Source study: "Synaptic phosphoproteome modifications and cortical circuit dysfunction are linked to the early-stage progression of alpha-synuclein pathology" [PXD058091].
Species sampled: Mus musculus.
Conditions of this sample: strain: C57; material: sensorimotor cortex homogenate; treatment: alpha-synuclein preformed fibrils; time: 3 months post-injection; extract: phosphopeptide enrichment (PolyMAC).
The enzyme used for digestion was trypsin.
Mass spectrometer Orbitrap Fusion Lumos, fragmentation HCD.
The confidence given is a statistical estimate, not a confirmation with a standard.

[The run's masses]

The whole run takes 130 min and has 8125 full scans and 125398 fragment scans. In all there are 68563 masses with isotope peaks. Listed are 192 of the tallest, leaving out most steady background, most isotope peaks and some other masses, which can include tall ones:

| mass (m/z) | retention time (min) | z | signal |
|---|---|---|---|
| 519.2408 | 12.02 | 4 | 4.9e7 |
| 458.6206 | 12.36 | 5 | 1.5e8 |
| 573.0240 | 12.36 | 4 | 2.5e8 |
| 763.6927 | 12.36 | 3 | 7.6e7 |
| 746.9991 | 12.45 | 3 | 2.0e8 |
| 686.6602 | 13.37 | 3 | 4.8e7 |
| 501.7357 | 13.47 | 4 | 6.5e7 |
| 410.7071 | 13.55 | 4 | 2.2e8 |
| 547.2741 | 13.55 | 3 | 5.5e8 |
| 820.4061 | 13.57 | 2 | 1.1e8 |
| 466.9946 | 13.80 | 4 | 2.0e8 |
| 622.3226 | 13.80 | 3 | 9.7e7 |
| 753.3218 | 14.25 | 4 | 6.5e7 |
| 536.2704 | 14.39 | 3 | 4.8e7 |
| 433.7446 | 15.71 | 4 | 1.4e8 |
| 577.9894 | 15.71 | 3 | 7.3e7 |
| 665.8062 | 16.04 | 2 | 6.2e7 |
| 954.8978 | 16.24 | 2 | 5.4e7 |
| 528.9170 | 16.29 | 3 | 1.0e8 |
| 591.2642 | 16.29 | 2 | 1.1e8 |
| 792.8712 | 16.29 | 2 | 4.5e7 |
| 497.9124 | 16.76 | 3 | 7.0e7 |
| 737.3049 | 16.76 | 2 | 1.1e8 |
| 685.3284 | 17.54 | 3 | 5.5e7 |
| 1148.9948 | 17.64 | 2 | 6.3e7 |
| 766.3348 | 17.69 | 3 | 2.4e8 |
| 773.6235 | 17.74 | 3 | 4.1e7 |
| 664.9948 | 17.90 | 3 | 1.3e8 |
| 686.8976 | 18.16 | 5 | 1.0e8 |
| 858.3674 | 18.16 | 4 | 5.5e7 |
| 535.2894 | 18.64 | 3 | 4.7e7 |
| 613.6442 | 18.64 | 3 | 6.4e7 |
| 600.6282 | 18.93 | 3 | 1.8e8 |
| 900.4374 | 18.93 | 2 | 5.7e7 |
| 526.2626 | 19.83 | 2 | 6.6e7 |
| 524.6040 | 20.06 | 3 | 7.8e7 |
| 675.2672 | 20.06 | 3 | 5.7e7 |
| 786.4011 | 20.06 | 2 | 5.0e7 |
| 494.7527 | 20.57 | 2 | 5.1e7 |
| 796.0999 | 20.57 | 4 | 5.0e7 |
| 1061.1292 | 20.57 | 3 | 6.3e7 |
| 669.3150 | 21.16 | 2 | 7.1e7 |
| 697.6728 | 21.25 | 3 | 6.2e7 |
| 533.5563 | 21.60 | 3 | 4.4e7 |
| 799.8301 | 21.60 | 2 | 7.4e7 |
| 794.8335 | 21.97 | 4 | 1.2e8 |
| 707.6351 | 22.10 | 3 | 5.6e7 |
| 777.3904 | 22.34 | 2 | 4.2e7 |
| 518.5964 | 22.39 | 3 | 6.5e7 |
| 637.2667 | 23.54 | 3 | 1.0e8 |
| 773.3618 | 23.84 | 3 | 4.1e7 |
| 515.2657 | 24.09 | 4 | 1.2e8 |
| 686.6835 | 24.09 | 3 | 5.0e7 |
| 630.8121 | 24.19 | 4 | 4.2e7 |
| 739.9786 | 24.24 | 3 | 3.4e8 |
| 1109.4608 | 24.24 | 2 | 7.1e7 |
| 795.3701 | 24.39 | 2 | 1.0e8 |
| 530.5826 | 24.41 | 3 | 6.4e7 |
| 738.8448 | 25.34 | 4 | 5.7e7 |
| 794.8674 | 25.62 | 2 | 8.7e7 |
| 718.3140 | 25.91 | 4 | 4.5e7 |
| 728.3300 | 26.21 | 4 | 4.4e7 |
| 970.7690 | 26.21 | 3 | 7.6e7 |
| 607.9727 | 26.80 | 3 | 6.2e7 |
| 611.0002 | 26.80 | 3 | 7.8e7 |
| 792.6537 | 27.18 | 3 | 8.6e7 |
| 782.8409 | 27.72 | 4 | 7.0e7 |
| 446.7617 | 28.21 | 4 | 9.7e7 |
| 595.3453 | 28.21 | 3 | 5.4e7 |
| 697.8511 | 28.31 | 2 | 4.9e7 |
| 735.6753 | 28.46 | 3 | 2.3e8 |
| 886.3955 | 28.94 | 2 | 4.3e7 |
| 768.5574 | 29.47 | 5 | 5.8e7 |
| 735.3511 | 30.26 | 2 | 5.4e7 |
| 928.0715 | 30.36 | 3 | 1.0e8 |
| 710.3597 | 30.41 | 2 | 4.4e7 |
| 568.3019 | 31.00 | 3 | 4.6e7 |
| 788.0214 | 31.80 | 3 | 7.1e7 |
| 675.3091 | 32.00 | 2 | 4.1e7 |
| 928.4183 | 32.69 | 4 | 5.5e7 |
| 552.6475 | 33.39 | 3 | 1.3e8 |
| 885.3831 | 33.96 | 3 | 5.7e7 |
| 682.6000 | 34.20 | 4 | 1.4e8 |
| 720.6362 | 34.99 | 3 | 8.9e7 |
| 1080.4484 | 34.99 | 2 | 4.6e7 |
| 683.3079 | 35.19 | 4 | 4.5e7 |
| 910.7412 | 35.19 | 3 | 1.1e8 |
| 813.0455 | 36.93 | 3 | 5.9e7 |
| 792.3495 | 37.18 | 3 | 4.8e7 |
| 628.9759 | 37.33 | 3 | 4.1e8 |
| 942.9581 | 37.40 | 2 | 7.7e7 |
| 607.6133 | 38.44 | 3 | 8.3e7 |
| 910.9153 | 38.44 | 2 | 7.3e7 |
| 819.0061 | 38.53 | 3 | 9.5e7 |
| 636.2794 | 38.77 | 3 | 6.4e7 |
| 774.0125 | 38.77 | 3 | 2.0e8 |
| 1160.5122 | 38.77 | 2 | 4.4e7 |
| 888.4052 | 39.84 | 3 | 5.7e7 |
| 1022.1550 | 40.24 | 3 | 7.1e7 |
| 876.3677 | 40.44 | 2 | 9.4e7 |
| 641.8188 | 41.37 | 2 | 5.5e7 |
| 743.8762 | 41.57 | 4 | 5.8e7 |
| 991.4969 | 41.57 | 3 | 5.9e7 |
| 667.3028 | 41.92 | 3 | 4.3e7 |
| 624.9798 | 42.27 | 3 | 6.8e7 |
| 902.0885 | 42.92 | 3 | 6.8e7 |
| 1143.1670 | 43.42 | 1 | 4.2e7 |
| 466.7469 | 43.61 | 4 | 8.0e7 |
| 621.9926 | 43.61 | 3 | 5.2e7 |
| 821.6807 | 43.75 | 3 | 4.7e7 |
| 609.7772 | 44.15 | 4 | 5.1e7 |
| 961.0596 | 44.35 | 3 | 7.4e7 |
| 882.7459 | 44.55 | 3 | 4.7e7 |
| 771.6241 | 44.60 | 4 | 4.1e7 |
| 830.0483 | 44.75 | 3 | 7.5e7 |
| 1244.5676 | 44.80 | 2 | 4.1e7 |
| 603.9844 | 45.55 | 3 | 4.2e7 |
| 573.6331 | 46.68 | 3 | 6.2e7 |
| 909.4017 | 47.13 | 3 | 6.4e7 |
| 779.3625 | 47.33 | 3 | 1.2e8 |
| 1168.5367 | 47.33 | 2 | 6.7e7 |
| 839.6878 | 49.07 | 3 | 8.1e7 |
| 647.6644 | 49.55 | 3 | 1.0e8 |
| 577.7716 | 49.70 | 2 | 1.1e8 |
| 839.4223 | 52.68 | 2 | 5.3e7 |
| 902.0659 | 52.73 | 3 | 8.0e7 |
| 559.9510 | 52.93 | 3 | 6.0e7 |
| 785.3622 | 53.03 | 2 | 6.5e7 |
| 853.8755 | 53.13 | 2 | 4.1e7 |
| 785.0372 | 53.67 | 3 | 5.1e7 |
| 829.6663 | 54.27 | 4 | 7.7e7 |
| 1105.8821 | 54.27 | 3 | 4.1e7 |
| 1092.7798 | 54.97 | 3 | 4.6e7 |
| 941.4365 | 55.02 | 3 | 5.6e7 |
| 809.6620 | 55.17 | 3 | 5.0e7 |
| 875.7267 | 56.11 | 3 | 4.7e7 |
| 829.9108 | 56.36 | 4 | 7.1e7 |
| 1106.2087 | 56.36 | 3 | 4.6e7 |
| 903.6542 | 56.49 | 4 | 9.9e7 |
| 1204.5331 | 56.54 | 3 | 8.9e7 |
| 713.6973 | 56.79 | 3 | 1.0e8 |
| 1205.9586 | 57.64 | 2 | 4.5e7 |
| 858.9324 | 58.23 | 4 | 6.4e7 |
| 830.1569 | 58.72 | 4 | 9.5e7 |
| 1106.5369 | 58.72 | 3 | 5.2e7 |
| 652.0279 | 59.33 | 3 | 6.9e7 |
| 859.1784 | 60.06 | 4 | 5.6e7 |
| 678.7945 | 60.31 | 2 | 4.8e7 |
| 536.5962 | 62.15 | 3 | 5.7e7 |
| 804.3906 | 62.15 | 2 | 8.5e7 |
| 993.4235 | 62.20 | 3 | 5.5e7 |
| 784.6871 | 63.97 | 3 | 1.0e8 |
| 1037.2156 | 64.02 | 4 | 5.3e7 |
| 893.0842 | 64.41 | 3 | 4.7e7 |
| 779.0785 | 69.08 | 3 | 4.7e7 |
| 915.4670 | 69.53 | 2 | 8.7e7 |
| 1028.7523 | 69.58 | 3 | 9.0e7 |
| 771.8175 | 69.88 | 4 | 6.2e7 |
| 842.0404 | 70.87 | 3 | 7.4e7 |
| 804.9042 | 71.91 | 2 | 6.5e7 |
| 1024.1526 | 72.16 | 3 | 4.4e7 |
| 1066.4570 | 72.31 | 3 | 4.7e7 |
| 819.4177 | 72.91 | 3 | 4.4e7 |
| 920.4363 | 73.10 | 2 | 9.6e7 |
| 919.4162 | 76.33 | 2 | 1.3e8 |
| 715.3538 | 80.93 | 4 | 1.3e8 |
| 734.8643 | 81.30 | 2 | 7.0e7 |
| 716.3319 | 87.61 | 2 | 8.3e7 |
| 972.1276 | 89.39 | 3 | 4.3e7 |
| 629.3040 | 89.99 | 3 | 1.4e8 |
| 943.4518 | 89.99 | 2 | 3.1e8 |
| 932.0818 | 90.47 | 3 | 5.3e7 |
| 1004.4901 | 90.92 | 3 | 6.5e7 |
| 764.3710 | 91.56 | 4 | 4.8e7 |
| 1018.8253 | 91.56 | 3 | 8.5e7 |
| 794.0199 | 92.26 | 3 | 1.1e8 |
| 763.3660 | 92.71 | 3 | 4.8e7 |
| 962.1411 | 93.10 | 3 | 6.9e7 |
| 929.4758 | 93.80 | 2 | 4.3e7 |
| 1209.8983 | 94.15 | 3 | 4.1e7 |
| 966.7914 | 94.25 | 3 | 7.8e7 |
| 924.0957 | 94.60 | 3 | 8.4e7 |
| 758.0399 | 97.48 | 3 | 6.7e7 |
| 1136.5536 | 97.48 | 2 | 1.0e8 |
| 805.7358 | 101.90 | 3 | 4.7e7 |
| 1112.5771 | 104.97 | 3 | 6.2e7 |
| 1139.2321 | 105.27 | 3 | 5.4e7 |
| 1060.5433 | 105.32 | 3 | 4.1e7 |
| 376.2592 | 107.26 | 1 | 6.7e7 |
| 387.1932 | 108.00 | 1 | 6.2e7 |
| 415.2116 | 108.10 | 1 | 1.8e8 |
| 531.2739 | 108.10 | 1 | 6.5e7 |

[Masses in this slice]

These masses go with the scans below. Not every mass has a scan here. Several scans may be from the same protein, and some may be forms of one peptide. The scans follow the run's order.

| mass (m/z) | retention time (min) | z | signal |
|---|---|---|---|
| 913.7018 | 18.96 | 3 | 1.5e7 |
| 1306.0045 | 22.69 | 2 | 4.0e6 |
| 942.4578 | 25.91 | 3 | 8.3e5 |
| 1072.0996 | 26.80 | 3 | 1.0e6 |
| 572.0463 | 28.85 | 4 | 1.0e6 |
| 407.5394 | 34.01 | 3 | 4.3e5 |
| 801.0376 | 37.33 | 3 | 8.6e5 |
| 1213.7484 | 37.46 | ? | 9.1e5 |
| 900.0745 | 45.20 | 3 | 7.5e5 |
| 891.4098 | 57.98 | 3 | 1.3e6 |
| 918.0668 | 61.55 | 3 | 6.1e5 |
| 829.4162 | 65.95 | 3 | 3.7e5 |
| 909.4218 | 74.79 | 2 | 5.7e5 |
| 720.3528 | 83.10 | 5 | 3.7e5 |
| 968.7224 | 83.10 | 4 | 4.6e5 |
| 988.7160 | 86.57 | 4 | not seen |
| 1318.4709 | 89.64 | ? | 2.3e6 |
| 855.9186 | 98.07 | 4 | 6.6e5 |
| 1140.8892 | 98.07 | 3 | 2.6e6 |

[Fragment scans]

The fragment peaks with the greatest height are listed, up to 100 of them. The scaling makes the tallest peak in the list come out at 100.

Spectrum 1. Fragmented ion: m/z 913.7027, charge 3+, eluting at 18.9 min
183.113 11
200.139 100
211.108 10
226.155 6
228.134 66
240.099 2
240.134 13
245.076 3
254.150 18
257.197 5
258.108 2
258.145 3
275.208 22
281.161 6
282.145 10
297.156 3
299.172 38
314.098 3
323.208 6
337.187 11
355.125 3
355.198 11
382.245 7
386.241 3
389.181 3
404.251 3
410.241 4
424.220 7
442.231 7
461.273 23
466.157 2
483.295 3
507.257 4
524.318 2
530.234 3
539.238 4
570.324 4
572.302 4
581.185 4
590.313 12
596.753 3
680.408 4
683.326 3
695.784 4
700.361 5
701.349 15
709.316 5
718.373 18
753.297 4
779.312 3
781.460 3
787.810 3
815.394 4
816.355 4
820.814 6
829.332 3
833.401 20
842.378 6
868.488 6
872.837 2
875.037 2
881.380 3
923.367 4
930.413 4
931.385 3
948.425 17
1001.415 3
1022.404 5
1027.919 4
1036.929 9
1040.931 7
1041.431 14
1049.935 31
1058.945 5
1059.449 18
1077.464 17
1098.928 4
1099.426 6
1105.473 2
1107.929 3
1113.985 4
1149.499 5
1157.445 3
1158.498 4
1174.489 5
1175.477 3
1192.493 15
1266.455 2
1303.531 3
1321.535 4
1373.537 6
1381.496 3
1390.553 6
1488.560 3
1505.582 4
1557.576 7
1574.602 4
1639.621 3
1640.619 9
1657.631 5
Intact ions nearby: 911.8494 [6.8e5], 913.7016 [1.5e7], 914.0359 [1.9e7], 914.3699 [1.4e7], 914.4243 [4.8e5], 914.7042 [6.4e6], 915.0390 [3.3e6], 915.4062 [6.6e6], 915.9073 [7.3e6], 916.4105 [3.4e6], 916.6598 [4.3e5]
Assignment: NLAKPGVTSTS(ph)DS(ph)EDEDDQEGEKK (60%) / NLAKPGVTST(ph)SDS(ph)EDEDDQEGEKK (25%) / NLAKPGVTS(ph)TSDS(ph)EDEDDQEGEKK (10%)
Protein: PC4 and SFRS1-interacting protein (Psip1, Q99JF8)
Annotated peaks under the best match: 275.208 [y2]; 404.251 [y3]; 461.273 [y4]; 590.313 [y5]; 718.373 [y6]; 833.401 [y7]; 948.425 [y8]; 1077.464 [y9]; 539.238 [y9++]; 1192.493 [y10]; 596.753 [y10++]; 1321.535 [y11]; 228.134 [b2]; 299.172 [b3]; 524.318 [b5]; 680.408 [b7]; 781.460 [b8]; 868.488 [b9]; 257.197 [y2-H2O]; 386.241 [y3-H2O]; 572.302 [y5-H2O]; 700.361 [y6-H2O]; 701.349 [y6-NH3]; 815.394 [y7-H2O]; 930.413 [y8-H2O]; 1059.449 [y9-H2O]; 530.234 [y9-H2O++]; 1174.489 [y10-H2O]; 1175.477 [y10-NH3]; 1303.531 [y11-H2O]; 1390.553 [y12-H3PO4]; 695.784 [y12-H3PO4++]; 1505.582 [y13-H3PO4]; 753.297 [y13-H3PO4++]; 1107.929 [y20-H3PO4++]; 211.108 [b2-NH3]; 281.161 [b3-H2O]; 282.145 [b3-NH3]; 410.241 [b4-NH3]; 254.150 [b5-NH3++]; 200.139 [a2]; 226.155 [int. KP]; 240.099 [int. QE-H2O]; 240.134 [int. EK-H2O]; 245.076 [int. ED]; 258.108 [int. QE]; 258.145 [int. EK]; 355.198 [int. PGVT]; 382.245 [int. KPGV]; 442.231 [int. PGVTS]

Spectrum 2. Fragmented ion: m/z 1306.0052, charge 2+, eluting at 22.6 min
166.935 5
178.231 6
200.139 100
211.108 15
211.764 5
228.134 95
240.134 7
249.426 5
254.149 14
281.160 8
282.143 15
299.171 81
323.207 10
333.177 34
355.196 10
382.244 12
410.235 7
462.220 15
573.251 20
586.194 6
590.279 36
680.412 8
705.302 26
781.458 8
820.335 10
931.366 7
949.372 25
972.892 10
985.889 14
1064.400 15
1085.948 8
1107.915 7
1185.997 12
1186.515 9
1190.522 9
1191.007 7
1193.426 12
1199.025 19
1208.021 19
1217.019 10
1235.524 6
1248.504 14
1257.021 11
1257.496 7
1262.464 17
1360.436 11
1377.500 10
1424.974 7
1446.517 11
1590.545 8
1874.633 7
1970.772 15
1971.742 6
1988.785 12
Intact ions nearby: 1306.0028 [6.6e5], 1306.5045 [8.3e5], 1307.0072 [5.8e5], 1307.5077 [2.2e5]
Assignment: NLAKPGVTS(ph)TSDS(ph)EDEDDQEGEK (40%) / NLAKPGVTSTS(ph)DS(ph)EDEDDQEGEK (35%) / NLAKPGVTST(ph)SDS(ph)EDEDDQEGEK (15%)
Protein: PC4 and SFRS1-interacting protein (Psip1, Q99JF8)
Annotated peaks under the best match: 333.177 [y3]; 462.220 [y4]; 590.279 [y5]; 705.302 [y6]; 820.335 [y7]; 949.372 [y8]; 1064.400 [y9]; 1360.436 [y11]; 228.134 [b2]; 299.171 [b3]; 680.412 [b7]; 781.458 [b8]; 573.251 [y5-NH3]; 931.366 [y8-H2O]; 1262.464 [y11-H3PO4]; 1377.500 [y12-H3PO4]; 211.108 [b2-NH3]; 281.160 [b3-H2O]; 282.143 [b3-NH3]; 410.235 [b4-NH3]; 200.139 [a2]; 1257.021 [parent-H3PO4++]; 254.149 [int. PGV]; 355.196 [int. PGVT]; 382.244 [int. KPGV]

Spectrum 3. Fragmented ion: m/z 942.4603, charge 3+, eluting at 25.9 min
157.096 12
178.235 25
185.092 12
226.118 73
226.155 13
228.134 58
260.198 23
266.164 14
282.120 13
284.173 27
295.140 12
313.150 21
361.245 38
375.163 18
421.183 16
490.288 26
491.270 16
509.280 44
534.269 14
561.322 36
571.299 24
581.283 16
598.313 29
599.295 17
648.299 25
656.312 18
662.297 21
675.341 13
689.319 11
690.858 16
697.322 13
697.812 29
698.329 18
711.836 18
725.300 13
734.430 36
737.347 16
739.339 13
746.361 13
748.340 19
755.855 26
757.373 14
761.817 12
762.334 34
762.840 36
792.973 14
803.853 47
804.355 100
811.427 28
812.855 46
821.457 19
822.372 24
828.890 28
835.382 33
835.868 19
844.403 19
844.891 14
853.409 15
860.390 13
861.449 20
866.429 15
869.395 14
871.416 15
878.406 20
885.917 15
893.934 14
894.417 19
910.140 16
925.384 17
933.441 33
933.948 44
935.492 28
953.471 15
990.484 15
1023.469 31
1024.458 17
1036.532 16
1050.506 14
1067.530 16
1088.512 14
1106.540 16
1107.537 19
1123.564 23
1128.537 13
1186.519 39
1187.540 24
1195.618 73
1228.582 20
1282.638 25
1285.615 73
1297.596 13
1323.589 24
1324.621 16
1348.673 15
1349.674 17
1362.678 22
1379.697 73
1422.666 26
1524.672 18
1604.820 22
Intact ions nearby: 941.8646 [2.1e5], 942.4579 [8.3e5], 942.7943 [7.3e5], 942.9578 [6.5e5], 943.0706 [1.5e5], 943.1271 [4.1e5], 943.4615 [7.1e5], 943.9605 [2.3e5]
Assignment: AVKDTLS(ph)NPQSPQPSPYNSPKPQHK (50%) / AVKDTLSNPQS(ph)PQPSPYNSPKPQHK (30%) / AVKDT(ph)LSNPQSPQPSPYNSPKPQHK (20%)
Protein: E3 ubiquitin-protein ligase NEDD4-like (Nedd4l, Q8CFI0)
Annotated peaks under the best match: 284.173 [y2]; 509.280 [y4]; 734.430 [y6]; 821.457 [y7]; 935.492 [y8]; 1195.618 [y10]; 598.313 [y10++]; 1282.638 [y11]; 1379.697 [y12]; 1604.820 [y14]; 491.270 [y4-H2O]; 1362.678 [y12-NH3]; 1050.506 [y19-H3PO4++]; 811.427 [b8-H3PO4]; 1036.532 [b10-H3PO4]; 1123.564 [b11-H3PO4]; 1348.673 [b13-H3PO4]; 295.140 [int. PQS-H2O]; 313.150 [int. PQS]; 375.163 [int. PYN]; 1349.674 [b13-H3PO4 isotope]

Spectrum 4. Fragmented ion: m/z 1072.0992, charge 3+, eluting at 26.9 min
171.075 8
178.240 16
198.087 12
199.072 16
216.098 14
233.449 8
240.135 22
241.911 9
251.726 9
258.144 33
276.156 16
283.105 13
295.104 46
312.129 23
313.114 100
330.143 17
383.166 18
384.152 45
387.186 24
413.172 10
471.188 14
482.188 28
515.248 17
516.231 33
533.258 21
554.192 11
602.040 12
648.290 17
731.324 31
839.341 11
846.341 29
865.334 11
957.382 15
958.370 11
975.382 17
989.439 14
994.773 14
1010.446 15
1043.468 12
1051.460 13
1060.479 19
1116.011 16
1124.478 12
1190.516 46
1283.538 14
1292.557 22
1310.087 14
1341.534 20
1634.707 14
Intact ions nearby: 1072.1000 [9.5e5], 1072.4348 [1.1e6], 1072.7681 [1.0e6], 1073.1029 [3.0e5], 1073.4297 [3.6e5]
Assignment: QSNASS(ph)DVEVEEKETNVSKEDT(ph)DQEEK (65%) / QSNASSDVEVEEKET(ph)NVSKEDT(ph)DQEEK (15%) / QSNAS(ph)SDVEVEEKETNVSKEDT(ph)DQEEK (5%) / something else (15%)
Protein: PC4 and SFRS1-interacting protein (Psip1, Q99JF8)
Annotated peaks under the best match: 276.156 [y2]; 533.258 [y4]; 648.290 [y5]; 216.098 [b2]; 330.143 [b3]; 1341.534 [b23++]; 258.144 [y2-H2O]; 387.186 [y3-H2O]; 515.248 [y4-H2O]; 516.231 [y4-NH3]; 731.324 [y6-H3PO4]; 846.341 [y7-H3PO4]; 975.382 [y8-H3PO4]; 1190.516 [y10-H3PO4]; 1010.446 [y17-H3PO4++]; 198.087 [b2-H2O]; 199.072 [b2-NH3]; 312.129 [b3-H2O]; 313.114 [b3-NH3]; 383.166 [b4-H2O]; 384.152 [b4-NH3]; 471.188 [b5-NH3]; 1292.557 [b23-H3PO4++]; 554.192 [int. KEDT(ph)]

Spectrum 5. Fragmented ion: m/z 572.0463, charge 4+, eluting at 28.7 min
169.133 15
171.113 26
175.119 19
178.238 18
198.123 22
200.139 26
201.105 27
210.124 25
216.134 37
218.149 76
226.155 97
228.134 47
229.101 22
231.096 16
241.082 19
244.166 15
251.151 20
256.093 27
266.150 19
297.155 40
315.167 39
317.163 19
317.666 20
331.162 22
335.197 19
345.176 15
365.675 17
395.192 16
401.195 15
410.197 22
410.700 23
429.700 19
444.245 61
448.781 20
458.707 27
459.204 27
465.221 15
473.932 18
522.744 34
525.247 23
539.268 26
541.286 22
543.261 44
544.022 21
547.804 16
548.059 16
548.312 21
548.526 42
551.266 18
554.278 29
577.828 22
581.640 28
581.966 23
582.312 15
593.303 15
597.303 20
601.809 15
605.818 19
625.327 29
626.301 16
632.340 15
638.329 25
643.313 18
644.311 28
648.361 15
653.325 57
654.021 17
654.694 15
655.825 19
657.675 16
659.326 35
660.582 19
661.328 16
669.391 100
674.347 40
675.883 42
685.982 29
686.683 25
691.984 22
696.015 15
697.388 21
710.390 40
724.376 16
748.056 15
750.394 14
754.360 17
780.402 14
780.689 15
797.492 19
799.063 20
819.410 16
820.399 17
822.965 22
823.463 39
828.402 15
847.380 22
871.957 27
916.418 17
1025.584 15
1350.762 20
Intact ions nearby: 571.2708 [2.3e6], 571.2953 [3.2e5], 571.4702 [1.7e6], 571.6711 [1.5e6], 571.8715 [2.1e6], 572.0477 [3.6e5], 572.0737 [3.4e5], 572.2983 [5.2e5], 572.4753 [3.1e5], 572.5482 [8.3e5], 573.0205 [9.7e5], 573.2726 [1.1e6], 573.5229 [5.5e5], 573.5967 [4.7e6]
Assignment: FLMYAYPTISPLVQIGSDNR (25%) / something else (75%)
Protein: Vomeronasal type-1 receptor (Vmn1r27, K7N688), if the peptide is right
Annotated peaks: 175.119 [y1]; 661.328 [y6]; 395.192 [y7++]; 626.301 [b5]; 643.313 [y6-H2O]; 541.286 [y10-NH3++]

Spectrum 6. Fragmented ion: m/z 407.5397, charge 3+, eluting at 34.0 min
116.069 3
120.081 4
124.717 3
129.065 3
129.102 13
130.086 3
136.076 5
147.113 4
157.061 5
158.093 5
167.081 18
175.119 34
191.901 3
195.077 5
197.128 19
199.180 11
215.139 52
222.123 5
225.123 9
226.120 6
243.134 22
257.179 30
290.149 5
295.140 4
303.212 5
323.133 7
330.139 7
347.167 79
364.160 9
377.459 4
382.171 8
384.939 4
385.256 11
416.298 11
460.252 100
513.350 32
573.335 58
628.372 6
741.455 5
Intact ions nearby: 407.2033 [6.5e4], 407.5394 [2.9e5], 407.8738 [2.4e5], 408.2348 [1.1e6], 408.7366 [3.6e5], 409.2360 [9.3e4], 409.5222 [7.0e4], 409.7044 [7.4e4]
Assignment: SS(ph)PQLDPLRK (70%) / S(ph)SPQLDPLRK (30%)
Protein: Protein LSM14 homolog A (Lsm14a, Q8K2F8)
Annotated peaks under the best match: 147.113 [y1]; 303.212 [y2]; 416.298 [y3]; 513.350 [y4]; 257.179 [y4++]; 628.372 [y5]; 741.455 [y6]; 129.102 [y1-H2O]; 130.086 [y1-NH3]; 157.061 [b2-H3PO4]; 382.171 [b4-H3PO4]

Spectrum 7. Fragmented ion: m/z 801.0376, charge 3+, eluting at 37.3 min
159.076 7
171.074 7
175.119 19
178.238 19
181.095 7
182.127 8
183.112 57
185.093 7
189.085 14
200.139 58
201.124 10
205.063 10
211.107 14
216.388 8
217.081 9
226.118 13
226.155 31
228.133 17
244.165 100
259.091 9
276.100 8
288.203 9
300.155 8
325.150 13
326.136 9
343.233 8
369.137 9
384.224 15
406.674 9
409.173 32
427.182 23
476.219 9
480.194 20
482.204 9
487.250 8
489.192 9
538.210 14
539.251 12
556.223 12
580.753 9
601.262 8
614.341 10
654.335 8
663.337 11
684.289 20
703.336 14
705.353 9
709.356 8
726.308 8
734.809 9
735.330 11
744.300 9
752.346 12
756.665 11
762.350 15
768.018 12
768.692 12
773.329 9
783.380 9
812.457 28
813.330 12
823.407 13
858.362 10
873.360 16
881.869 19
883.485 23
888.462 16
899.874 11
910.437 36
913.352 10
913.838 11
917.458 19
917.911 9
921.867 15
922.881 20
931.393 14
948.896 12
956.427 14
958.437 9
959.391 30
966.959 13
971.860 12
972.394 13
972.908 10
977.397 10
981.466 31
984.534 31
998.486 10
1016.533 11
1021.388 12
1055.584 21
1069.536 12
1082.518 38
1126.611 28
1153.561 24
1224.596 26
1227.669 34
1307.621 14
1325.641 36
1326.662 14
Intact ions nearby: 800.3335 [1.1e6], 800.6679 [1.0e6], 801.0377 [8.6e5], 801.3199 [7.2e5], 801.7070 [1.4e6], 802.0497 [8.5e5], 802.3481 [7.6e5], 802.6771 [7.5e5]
Assignment: QVDTEEAGM(ox)VTAATASNVKAS(ph)PK (99%)
Protein: PC4 and SFRS1-interacting protein (Psip1, Q99JF8)
Annotated peaks: 244.165 [y2]; 482.204 [y4]; 709.356 [y6]; 823.407 [y7]; 910.437 [y8]; 981.466 [y9]; 1082.518 [y10]; 1153.561 [y11]; 1224.596 [y12]; 1325.641 [y13]; 228.133 [b2]; 773.329 [b7]; 977.397 [b9]; 226.155 [y2-H2O]; 384.224 [y4-H3PO4]; 812.457 [y8-H3PO4]; 883.485 [y9-H3PO4]; 984.534 [y10-H3PO4]; 1055.584 [y11-H3PO4]; 1126.611 [y12-H3PO4]; 1227.669 [y13-H3PO4]; 1307.621 [y13-H2O]; 614.341 [y13-H3PO4++]; 211.107 [b2-NH3]; 325.150 [b3-H2O]; 326.136 [b3-NH3]; 427.182 [b4-NH3]; 556.223 [b5-NH3]; 684.289 [b6-H2O]; 813.330 [b8-NH3]; 200.139 [a2]; 159.076 [int. AS]; 183.112 [int. VT-H2O]; 189.085 [int. DT-CO]; 201.124 [int. VT]; 205.063 [int. GM(ox)]; 217.081 [int. DT]; 259.091 [int. EE]; 276.100 [int. AGM(ox)]

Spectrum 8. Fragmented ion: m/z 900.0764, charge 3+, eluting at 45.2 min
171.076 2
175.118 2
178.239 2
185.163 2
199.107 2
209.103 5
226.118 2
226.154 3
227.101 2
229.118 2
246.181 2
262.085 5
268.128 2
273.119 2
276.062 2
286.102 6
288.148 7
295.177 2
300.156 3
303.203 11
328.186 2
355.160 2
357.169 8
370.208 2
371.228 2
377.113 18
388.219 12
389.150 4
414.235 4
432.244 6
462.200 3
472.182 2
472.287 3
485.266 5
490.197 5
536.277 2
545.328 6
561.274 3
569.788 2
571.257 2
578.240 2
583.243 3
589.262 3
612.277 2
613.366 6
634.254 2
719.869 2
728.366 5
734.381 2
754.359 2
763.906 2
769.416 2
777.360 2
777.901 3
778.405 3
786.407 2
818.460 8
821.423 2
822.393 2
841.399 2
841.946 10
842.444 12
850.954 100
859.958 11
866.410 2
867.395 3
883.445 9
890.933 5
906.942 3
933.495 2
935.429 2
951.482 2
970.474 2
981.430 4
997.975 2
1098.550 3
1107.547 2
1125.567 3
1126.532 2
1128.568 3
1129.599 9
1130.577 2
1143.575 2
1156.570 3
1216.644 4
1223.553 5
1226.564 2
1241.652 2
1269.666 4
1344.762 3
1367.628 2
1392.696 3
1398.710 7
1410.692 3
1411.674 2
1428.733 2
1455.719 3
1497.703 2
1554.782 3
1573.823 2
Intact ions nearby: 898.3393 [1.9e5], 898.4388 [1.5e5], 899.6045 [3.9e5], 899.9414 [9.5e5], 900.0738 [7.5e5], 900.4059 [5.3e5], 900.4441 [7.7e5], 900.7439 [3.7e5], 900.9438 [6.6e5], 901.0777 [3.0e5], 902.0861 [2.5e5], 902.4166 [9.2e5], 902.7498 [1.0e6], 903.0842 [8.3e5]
Assignment: TC(cam)DIVIEGSQSPTSPVC(cam)SS(ph)PKPGSK (65%) / TC(cam)DIVIEGSQSPTSPVC(cam)S(ph)SPKPGSK (20%)
Protein: F-box only protein 10 (Fbxo10, Q7TQF2)
Annotated peaks under the best match: 388.219 [y4]; 613.366 [y6]; 867.395 [y8]; 1223.553 [y11]; 612.277 [y11++]; 262.085 [b2]; 377.113 [b3]; 490.197 [b4]; 589.262 [b5]; 370.208 [y4-H2O]; 769.416 [y8-H3PO4]; 1125.567 [y11-H3PO4]; 1410.692 [y14-H3PO4]; 472.182 [b4-H2O]; 571.257 [b5-H2O]; 462.200 [a4]; 561.274 [a5]

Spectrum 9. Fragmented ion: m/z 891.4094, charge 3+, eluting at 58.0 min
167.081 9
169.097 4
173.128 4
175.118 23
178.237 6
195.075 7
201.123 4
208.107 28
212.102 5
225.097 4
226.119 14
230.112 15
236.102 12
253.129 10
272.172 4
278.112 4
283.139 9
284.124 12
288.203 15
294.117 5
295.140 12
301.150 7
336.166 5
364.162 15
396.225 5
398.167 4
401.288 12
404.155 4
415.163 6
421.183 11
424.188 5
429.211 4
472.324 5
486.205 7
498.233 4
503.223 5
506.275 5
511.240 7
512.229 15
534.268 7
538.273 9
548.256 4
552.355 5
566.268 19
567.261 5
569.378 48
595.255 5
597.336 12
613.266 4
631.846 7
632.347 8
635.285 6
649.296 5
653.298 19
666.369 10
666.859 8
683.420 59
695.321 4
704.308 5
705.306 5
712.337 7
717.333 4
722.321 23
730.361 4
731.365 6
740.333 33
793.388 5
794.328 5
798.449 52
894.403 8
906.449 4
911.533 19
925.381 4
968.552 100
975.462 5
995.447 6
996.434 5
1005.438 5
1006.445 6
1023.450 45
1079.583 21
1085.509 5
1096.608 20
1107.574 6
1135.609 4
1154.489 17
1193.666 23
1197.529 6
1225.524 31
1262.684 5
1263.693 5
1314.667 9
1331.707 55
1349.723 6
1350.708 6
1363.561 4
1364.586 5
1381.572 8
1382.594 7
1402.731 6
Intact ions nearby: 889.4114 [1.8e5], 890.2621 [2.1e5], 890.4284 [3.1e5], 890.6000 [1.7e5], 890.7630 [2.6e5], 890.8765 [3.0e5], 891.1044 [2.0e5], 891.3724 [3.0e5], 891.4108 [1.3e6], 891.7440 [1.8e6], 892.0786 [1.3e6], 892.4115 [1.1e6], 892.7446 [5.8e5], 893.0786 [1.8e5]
Assignment: TQAQHSSPGEMASS(ph)PQGLDNPALLR (95%)
Protein: Protein DDI1 homolog 2 (Ddi2, A2ADY9)
Annotated peaks: 175.118 [y1]; 288.203 [y2]; 401.288 [y3]; 472.324 [y4]; 569.378 [y5]; 683.420 [y6]; 798.449 [y7]; 911.533 [y8]; 968.552 [y9]; 1096.608 [y10]; 1193.666 [y11]; 597.336 [y11++]; 230.112 [b2]; 301.150 [b3]; 429.211 [b4]; 566.268 [b5]; 653.298 [b6]; 740.333 [b7]; 894.403 [b9]; 1023.450 [b10]; 512.229 [b10++]; 1154.489 [b11]; 1225.524 [b12]; 613.266 [b12++]; 552.355 [y5-NH3]; 1079.583 [y10-NH3]; 1262.684 [y12-H3PO4]; 631.846 [y12-H3PO4++]; 1349.723 [y13-H3PO4]; 212.102 [b2-H2O]; 283.139 [b3-H2O]; 284.124 [b3-NH3]; 548.256 [b5-H2O]; 635.285 [b6-H2O]; 722.321 [b7-H2O]; 1005.438 [b10-H2O]; 503.223 [b10-H2O++]; 1381.572 [b14-H3PO4]; 538.273 [a5]; 712.337 [a7]; 1197.529 [a12]; 169.097 [int. PA]; 225.097 [int. HS]; 226.119 [int. PQ]; 396.225 [int. PQGL]; 398.167 [int. DNPA]; 415.163 [int. PGEM]; 486.205 [int. PGEMA]; 632.347 [y12-H3PO4++ isotope]; 1006.445 [b10-H2O isotope]; 1263.693 [y12-H3PO4 isotope]

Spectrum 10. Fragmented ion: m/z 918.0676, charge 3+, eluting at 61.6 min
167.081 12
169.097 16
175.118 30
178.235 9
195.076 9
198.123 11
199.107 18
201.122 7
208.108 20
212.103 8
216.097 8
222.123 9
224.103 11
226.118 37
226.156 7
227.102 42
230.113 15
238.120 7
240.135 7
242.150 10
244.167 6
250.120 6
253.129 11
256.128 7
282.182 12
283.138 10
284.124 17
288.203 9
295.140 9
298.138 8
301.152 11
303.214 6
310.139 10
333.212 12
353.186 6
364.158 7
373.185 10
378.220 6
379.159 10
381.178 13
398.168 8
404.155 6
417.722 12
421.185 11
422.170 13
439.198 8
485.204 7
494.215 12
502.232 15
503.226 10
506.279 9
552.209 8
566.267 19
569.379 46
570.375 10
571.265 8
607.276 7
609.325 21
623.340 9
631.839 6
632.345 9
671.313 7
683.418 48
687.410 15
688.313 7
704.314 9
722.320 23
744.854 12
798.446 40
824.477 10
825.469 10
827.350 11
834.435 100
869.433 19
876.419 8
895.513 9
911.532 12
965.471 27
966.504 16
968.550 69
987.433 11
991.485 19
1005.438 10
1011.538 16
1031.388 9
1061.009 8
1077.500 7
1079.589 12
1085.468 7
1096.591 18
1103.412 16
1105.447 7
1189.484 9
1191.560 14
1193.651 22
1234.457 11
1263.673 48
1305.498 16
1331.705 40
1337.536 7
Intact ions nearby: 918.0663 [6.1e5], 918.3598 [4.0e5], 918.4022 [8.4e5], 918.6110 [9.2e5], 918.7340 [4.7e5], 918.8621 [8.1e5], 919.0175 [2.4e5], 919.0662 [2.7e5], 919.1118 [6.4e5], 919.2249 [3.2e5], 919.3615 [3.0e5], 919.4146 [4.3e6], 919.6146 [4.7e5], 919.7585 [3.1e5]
Relative to scan 9, the neutral mass is about 79.97 Da heavier. The peaks in common include that scan's y1, y2, y5, y6, y7, y8, y9 and y11. Moved by the same mass, divided by the ion's charge: that scan's b10 to 1103.412, b10++ to 552.209, b11 to 1234.457, b12 to 1305.498.
Assignment: TQAQHSS(ph)PGEMASS(ph)PQGLDNPALLR (60%) / TQAQHS(ph)SPGEMASS(ph)PQGLDNPALLR (25%) / TQAQHSS(ph)PGEMAS(ph)SPQGLDNPALLR (10%)
Protein: Protein DDI1 homolog 2 (Ddi2, A2ADY9)
Annotated peaks under the best match: 175.118 [y1]; 288.203 [y2]; 569.379 [y5]; 683.418 [y6]; 798.446 [y7]; 911.532 [y8]; 968.550 [y9]; 1193.651 [y11]; 230.113 [b2]; 301.152 [b3]; 566.267 [b5]; 1103.412 [b10]; 552.209 [b10++]; 1234.457 [b11]; 1305.498 [b12]; 1079.589 [y10-NH3]; 631.839 [y12-H3PO4++]; 869.433 [y17-H3PO4++]; 212.103 [b2-H2O]; 283.138 [b3-H2O]; 284.124 [b3-NH3]; 722.320 [b7-H3PO4]; 1005.438 [b10-H3PO4]; 503.226 [b10-H3PO4++]; 282.182 [int. PAL]; 398.168 [int. DNPA]; 632.345 [y12-H3PO4++ isotope]

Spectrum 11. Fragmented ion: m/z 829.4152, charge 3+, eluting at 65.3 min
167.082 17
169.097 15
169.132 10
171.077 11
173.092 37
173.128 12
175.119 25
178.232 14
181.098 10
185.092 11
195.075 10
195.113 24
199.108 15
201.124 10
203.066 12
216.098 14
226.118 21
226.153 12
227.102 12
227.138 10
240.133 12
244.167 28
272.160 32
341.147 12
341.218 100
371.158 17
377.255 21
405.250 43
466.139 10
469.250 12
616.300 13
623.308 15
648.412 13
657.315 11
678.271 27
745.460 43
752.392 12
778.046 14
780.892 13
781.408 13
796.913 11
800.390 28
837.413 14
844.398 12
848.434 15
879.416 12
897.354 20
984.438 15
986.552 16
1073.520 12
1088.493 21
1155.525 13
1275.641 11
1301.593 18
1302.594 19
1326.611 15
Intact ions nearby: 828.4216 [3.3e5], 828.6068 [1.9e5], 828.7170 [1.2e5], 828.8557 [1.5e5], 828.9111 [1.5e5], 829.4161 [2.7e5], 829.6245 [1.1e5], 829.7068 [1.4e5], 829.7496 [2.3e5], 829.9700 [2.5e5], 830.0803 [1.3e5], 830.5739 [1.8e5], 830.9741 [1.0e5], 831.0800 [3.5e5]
Assignment: TAVAPPPLPGANNSGSET(ph)PPPLPPK (45%) / TAVAPPPLPGANNSGS(ph)ETPPPLPPK (30%) / TAVAPPPLPGANNS(ph)GSETPPPLPPK (15%)
Protein: WAS/WASL-interacting protein family member 3 (Wipf3, P0C7L0)
Annotated peaks under the best match: 244.167 [y2]; 341.218 [y3]; 648.412 [y6]; 745.460 [y7]; 173.092 [b2]; 272.160 [b3]; 226.153 [y2-H2O]; 227.138 [y2-NH3]; 226.118 [int. PGA]; 405.250 [int. PPPL]

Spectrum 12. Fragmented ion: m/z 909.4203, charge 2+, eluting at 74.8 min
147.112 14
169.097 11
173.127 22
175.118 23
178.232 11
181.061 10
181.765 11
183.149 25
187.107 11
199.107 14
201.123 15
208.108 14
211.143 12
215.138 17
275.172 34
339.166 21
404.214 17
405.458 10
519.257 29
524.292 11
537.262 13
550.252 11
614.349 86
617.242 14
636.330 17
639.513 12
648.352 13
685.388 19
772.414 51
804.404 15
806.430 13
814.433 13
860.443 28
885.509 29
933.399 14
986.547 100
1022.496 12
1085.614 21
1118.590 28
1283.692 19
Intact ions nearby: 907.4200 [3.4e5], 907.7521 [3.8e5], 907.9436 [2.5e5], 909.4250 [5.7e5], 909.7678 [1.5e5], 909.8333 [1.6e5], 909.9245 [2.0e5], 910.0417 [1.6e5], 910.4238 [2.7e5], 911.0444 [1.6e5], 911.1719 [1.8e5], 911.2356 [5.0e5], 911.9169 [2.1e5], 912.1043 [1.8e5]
Assignment: SLS(ph)S(ph)PTVTLSAPLEGAK (80%) / SLSS(ph)PT(ph)VTLSAPLEGAK (5%) / S(ph)LSS(ph)PTVTLSAPLEGAK (5%)
Protein: E3 ubiquitin-protein ligase NEDD4-like (Nedd4l, Q8CFI0)
Annotated peaks under the best match: 147.112 [y1]; 275.172 [y3]; 404.214 [y4]; 614.349 [y6]; 685.388 [y7]; 772.414 [y8]; 885.509 [y9]; 986.547 [y10]; 1085.614 [y11]; 201.123 [b2]; 173.127 [a2]; 860.443 [parent-H3PO4++]; 169.097 [int. AP]; 183.149 [int. PL-CO]; 199.107 [int. PT]; 211.143 [int. PL]; 215.138 [int. TL]

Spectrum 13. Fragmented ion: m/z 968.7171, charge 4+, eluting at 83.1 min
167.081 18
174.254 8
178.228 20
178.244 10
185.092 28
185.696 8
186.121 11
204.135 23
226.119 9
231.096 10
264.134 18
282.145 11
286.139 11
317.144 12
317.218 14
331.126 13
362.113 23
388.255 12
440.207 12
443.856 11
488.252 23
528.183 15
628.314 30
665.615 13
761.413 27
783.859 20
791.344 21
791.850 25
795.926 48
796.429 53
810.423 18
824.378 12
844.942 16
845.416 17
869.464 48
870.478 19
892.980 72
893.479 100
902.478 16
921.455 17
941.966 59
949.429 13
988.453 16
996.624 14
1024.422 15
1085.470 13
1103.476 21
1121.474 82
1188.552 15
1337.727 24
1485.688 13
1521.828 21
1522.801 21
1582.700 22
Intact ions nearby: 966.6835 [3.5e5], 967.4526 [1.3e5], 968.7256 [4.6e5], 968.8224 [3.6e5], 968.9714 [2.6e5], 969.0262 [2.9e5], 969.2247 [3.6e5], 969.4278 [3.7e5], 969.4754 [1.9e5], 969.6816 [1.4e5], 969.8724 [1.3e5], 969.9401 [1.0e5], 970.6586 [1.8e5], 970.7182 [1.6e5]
Assignment: DKVGLDLGAPPSGTTSYSQDPPS(ph)PSPEDERLPLALGK (90%)
Protein: Semaphorin-4F (Sema4f, Q9Z123)
Annotated peaks: 204.135 [y2]; 317.218 [y3]; 388.255 [y4]; 996.624 [y9]; 1337.727 [y12]; 1521.828 [y14]; 761.413 [y14++]; 941.966 [y17++]; 628.314 [y17+++]; 1188.552 [y21++]; 869.464 [b9]; 186.121 [y4-NH3++]; 795.926 [y15-H3PO4++]; 892.980 [y17-H3PO4++]; 226.119 [b2-H2O]; 264.134 [int. PPS-H2O]; 282.145 [int. PPS]; 286.139 [int. GLD]; 331.126 [int. SQD]; 362.113 [int. PPS(ph)]; 796.429 [y15-H3PO4++ isotope]; 893.479 [y17-H3PO4++ isotope]

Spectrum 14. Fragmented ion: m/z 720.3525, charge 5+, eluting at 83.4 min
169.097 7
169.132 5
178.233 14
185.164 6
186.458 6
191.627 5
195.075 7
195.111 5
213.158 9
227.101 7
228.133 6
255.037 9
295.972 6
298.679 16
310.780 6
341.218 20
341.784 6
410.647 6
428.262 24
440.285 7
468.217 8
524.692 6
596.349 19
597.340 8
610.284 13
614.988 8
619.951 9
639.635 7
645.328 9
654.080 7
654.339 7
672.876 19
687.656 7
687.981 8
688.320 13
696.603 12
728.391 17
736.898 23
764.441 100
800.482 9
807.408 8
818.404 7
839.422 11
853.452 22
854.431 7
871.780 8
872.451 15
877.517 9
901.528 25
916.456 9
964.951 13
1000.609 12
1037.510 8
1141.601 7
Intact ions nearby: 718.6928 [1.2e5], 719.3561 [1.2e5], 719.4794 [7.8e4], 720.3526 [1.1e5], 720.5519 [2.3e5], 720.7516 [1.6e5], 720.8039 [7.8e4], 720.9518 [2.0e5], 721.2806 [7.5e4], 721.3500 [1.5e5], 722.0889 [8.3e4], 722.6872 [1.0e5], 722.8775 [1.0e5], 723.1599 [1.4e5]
Assignment: SS(ph)PQLDPLRKS(ph)PTMEQAVQTASAHLPAPAPVGR (60%) / S(ph)SPQLDPLRKS(ph)PTMEQAVQTASAHLPAPAPVGR (15%) / SS(ph)PQLDPLRKSPT(ph)MEQAVQTASAHLPAPAPVGR (10%) / something else (15%)
Protein: Protein LSM14 homolog A (Lsm14a, Q8K2F8)
Annotated peaks under the best match: 428.262 [y4]; 596.349 [y6]; 298.679 [y6++]; 764.441 [y8]; 877.517 [y9]; 672.876 [y14++]; 736.898 [y15++]; 255.037 [b2]; 728.391 [y15-NH3++]; 610.284 [b6-H3PO4]; 964.951 [b17-H3PO4++]; 169.097 [int. PA]; 228.133 [int. VQ]

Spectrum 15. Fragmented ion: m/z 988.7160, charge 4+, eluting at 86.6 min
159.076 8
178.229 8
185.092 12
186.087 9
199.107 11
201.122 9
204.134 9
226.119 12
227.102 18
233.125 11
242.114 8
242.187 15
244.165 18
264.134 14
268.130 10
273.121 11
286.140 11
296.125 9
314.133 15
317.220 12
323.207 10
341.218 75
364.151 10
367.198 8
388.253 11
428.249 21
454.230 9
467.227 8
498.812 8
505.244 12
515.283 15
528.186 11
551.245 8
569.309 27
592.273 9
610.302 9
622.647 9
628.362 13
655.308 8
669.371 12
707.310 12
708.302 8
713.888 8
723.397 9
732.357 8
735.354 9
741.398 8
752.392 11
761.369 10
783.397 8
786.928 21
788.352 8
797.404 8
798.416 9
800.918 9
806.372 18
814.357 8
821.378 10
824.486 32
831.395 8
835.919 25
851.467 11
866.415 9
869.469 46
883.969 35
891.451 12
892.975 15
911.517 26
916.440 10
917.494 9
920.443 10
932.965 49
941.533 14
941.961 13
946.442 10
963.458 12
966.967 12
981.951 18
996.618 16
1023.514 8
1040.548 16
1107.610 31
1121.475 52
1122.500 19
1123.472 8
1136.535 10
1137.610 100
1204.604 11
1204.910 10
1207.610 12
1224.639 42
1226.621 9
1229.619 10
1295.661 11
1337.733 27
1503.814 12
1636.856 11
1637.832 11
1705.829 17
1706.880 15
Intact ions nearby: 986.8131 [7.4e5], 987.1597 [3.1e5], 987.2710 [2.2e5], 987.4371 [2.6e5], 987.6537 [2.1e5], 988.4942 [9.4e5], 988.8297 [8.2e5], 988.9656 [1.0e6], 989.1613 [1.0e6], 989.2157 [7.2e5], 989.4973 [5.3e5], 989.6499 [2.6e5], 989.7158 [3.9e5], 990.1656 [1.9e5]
Compared with scan 13, this peptide measures about 80.00 Da heavier. Recurring here: scan 13's b9, y2, y3, y4, y9 and y12. Moved by the same mass, divided by the ion's charge: scan 13's y17++ to 981.951.
Assignment: DKVGLDLGAPPSGTTSYSQDPPS(ph)PS(ph)PEDERLPLALGK (75%) / something else (25%)
Protein: Semaphorin-4F (Sema4f, Q9Z123), if the peptide is right
Annotated peaks: 204.134 [y2]; 317.220 [y3]; 388.253 [y4]; 996.618 [y9]; 498.812 [y9++]; 1337.733 [y12]; 669.371 [y12++]; 981.951 [y17++]; 869.469 [b9]; 1207.610 [b13]; 1503.814 [y14-H3PO4]; 835.919 [y15-H3PO4++]; 932.965 [y17-H3PO4++]; 226.119 [b2-H2O]; 227.102 [b2-NH3]; 723.397 [b7-H2O]; 851.467 [b9-H2O]

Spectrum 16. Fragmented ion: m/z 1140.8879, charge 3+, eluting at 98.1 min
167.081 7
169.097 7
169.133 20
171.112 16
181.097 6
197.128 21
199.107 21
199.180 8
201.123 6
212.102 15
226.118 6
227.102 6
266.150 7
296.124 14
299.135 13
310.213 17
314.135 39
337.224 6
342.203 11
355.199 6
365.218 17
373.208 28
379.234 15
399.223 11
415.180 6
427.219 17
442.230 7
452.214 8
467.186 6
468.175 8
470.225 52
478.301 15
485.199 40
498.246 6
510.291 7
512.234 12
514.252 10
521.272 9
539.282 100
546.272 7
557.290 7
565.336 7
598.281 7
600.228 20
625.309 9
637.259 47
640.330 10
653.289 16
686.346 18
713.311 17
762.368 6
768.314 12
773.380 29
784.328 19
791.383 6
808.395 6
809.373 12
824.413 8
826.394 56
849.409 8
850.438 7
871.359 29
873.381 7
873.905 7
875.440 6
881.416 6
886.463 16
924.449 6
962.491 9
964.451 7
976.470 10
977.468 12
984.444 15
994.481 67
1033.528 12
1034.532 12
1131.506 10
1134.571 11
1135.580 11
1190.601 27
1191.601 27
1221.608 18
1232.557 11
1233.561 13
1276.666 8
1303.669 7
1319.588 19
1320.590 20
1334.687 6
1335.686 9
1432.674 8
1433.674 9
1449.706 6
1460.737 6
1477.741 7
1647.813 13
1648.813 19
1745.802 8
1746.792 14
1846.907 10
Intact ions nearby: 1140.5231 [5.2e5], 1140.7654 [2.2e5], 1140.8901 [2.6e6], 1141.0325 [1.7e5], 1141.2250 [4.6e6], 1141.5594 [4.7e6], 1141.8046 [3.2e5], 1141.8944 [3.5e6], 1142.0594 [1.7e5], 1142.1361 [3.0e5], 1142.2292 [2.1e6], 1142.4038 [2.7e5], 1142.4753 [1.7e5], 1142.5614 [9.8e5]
Assignment: ILDPNSGEPAPVLSSPTPTDLSTFLSFPS(ph)PEK (99%)
Protein: Ran GTPase-activating protein 1 (Rangap1, P46061)
Annotated peaks: 373.208 [y3]; 637.259 [y5]; 784.328 [y6]; 871.359 [y7]; 984.444 [y8]; 1131.506 [y9]; 1232.557 [y10]; 1319.588 [y11]; 1432.674 [y12]; 1745.802 [y15]; 342.203 [b3]; 640.330 [b6]; 826.394 [b8]; 994.481 [b10]; 1190.601 [b12]; 1477.741 [b15]; 355.199 [y3-H2O]; 442.230 [y4-H3PO4]; 539.282 [y5-H3PO4]; 686.346 [y6-H3PO4]; 773.380 [y7-H3PO4]; 886.463 [y8-H3PO4]; 1033.528 [y9-H3PO4]; 1134.571 [y10-H3PO4]; 1221.608 [y11-H3PO4]; 1334.687 [y12-H3PO4]; 1647.813 [y15-H3PO4]; 824.413 [y15-H3PO4++]; 809.373 [b8-NH3]; 976.470 [b10-H2O]; 1460.737 [b15-NH3]; 199.180 [a2]; 169.097 [int. PA]; 169.133 [int. PV-CO]; 171.112 [int. PT-CO]; 181.097 [int. PT-H2O]; 197.128 [int. PV]; 199.107 [int. PT]; 201.123 [int. LS]; 212.102 [int. PN]; 227.102 [int. EP]; 266.150 [int. PAP]; 296.124 [int. PTD-H2O]; 299.135 [int. PNS]; 310.213 [int. PVL]; 314.135 [int. PTD]; 365.218 [int. PAPV]; 415.180 [int. TPTD]; 427.219 [int. PTDL]; 478.301 [int. PAPVL]; 485.199 [int. PNSGE]; 512.234 [int. PTPTD]; 514.252 [int. PTDLS]; 565.336 [int. PAPVLS]; 1034.532 [y9-H3PO4 isotope]; 1135.580 [y10-H3PO4 isotope]; 1191.601 [b12 isotope]; 1233.561 [y10 isotope]; 1320.590 [y11 isotope]; 1335.686 [y12-H3PO4 isotope]; 1433.674 [y12 isotope]; 1648.813 [y15-H3PO4 isotope]; 1746.792 [y15 isotope]

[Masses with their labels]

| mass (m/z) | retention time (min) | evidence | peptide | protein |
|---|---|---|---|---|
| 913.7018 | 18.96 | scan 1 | NLAKPGVTSTS(ph)DS(ph)EDEDDQEGEKK (site uncertain) | Psip1 |
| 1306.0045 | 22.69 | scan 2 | NLAKPGVTS(ph)TSDS(ph)EDEDDQEGEK (site uncertain) | Psip1 |
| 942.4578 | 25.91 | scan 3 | AVKDTLS(ph)NPQSPQPSPYNSPKPQHK (site uncertain) | Nedd4l |
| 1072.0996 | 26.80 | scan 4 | QSNASS(ph)DVEVEEKETNVSKEDT(ph)DQEEK (site uncertain) | Psip1 |
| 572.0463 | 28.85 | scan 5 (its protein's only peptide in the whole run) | FLMYAYPTISPLVQIGSDNR (only a guess) | Vmn1r27, if the peptide is right (rests on one peptide) |
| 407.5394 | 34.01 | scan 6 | SS(ph)PQLDPLRK (site uncertain) | Lsm14a |
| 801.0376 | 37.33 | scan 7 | QVDTEEAGM(ox)VTAATASNVKAS(ph)PK | Psip1 |
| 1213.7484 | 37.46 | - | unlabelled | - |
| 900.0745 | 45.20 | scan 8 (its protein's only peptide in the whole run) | TC(cam)DIVIEGSQSPTSPVC(cam)SS(ph)PKPGSK (site uncertain) | Fbxo10 (rests on one peptide) |
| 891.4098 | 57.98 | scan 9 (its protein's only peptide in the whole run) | TQAQHSSPGEMASS(ph)PQGLDNPALLR | Ddi2 (rests on one peptide) |
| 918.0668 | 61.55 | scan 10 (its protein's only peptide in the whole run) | TQAQHSS(ph)PGEMASS(ph)PQGLDNPALLR (site uncertain) | Ddi2 (rests on one peptide) |
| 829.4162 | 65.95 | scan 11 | TAVAPPPLPGANNSGSET(ph)PPPLPPK (site uncertain) | Wipf3 |
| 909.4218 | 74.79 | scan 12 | SLS(ph)S(ph)PTVTLSAPLEGAK (site uncertain) | Nedd4l |
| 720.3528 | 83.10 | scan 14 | SS(ph)PQLDPLRKS(ph)PTMEQAVQTASAHLPAPAPVGR (site uncertain) | Lsm14a |
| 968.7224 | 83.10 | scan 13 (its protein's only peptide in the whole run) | DKVGLDLGAPPSGTTSYSQDPPS(ph)PSPEDERLPLALGK | Sema4f (rests on one peptide) |
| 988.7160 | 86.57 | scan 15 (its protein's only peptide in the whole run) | DKVGLDLGAPPSGTTSYSQDPPS(ph)PS(ph)PEDERLPLALGK (uncertain) | Sema4f, if the peptide is right (rests on one peptide) |
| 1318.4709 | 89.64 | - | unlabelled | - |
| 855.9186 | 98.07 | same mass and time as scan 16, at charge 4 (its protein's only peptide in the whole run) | ILDPNSGEPAPVLSSPTPTDLSTFLSFPS(ph)PEK | Rangap1 (rests on one peptide) |
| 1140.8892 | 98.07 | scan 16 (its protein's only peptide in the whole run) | ILDPNSGEPAPVLSSPTPTDLSTFLSFPS(ph)PEK | Rangap1 (rests on one peptide) |

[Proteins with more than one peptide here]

- Scans 1, 2, 4 and 7: 4 peptides of PC4 and SFRS1-interacting protein (Psip1, Q99JF8). These scans cover residues 101-127, 156-178 and 262-285 of its 528 residues.
- Scans 3 and 12: 2 peptides of E3 ubiquitin-protein ligase NEDD4-like (Nedd4l, Q8CFI0). These scans cover residues 475-491 and 498-522 of its 1004 residues.
- Scans 6 and 14: 2 peptides of Protein LSM14 homolog A (Lsm14a, Q8K2F8). These scans cover residues 182-214 of its 462 residues.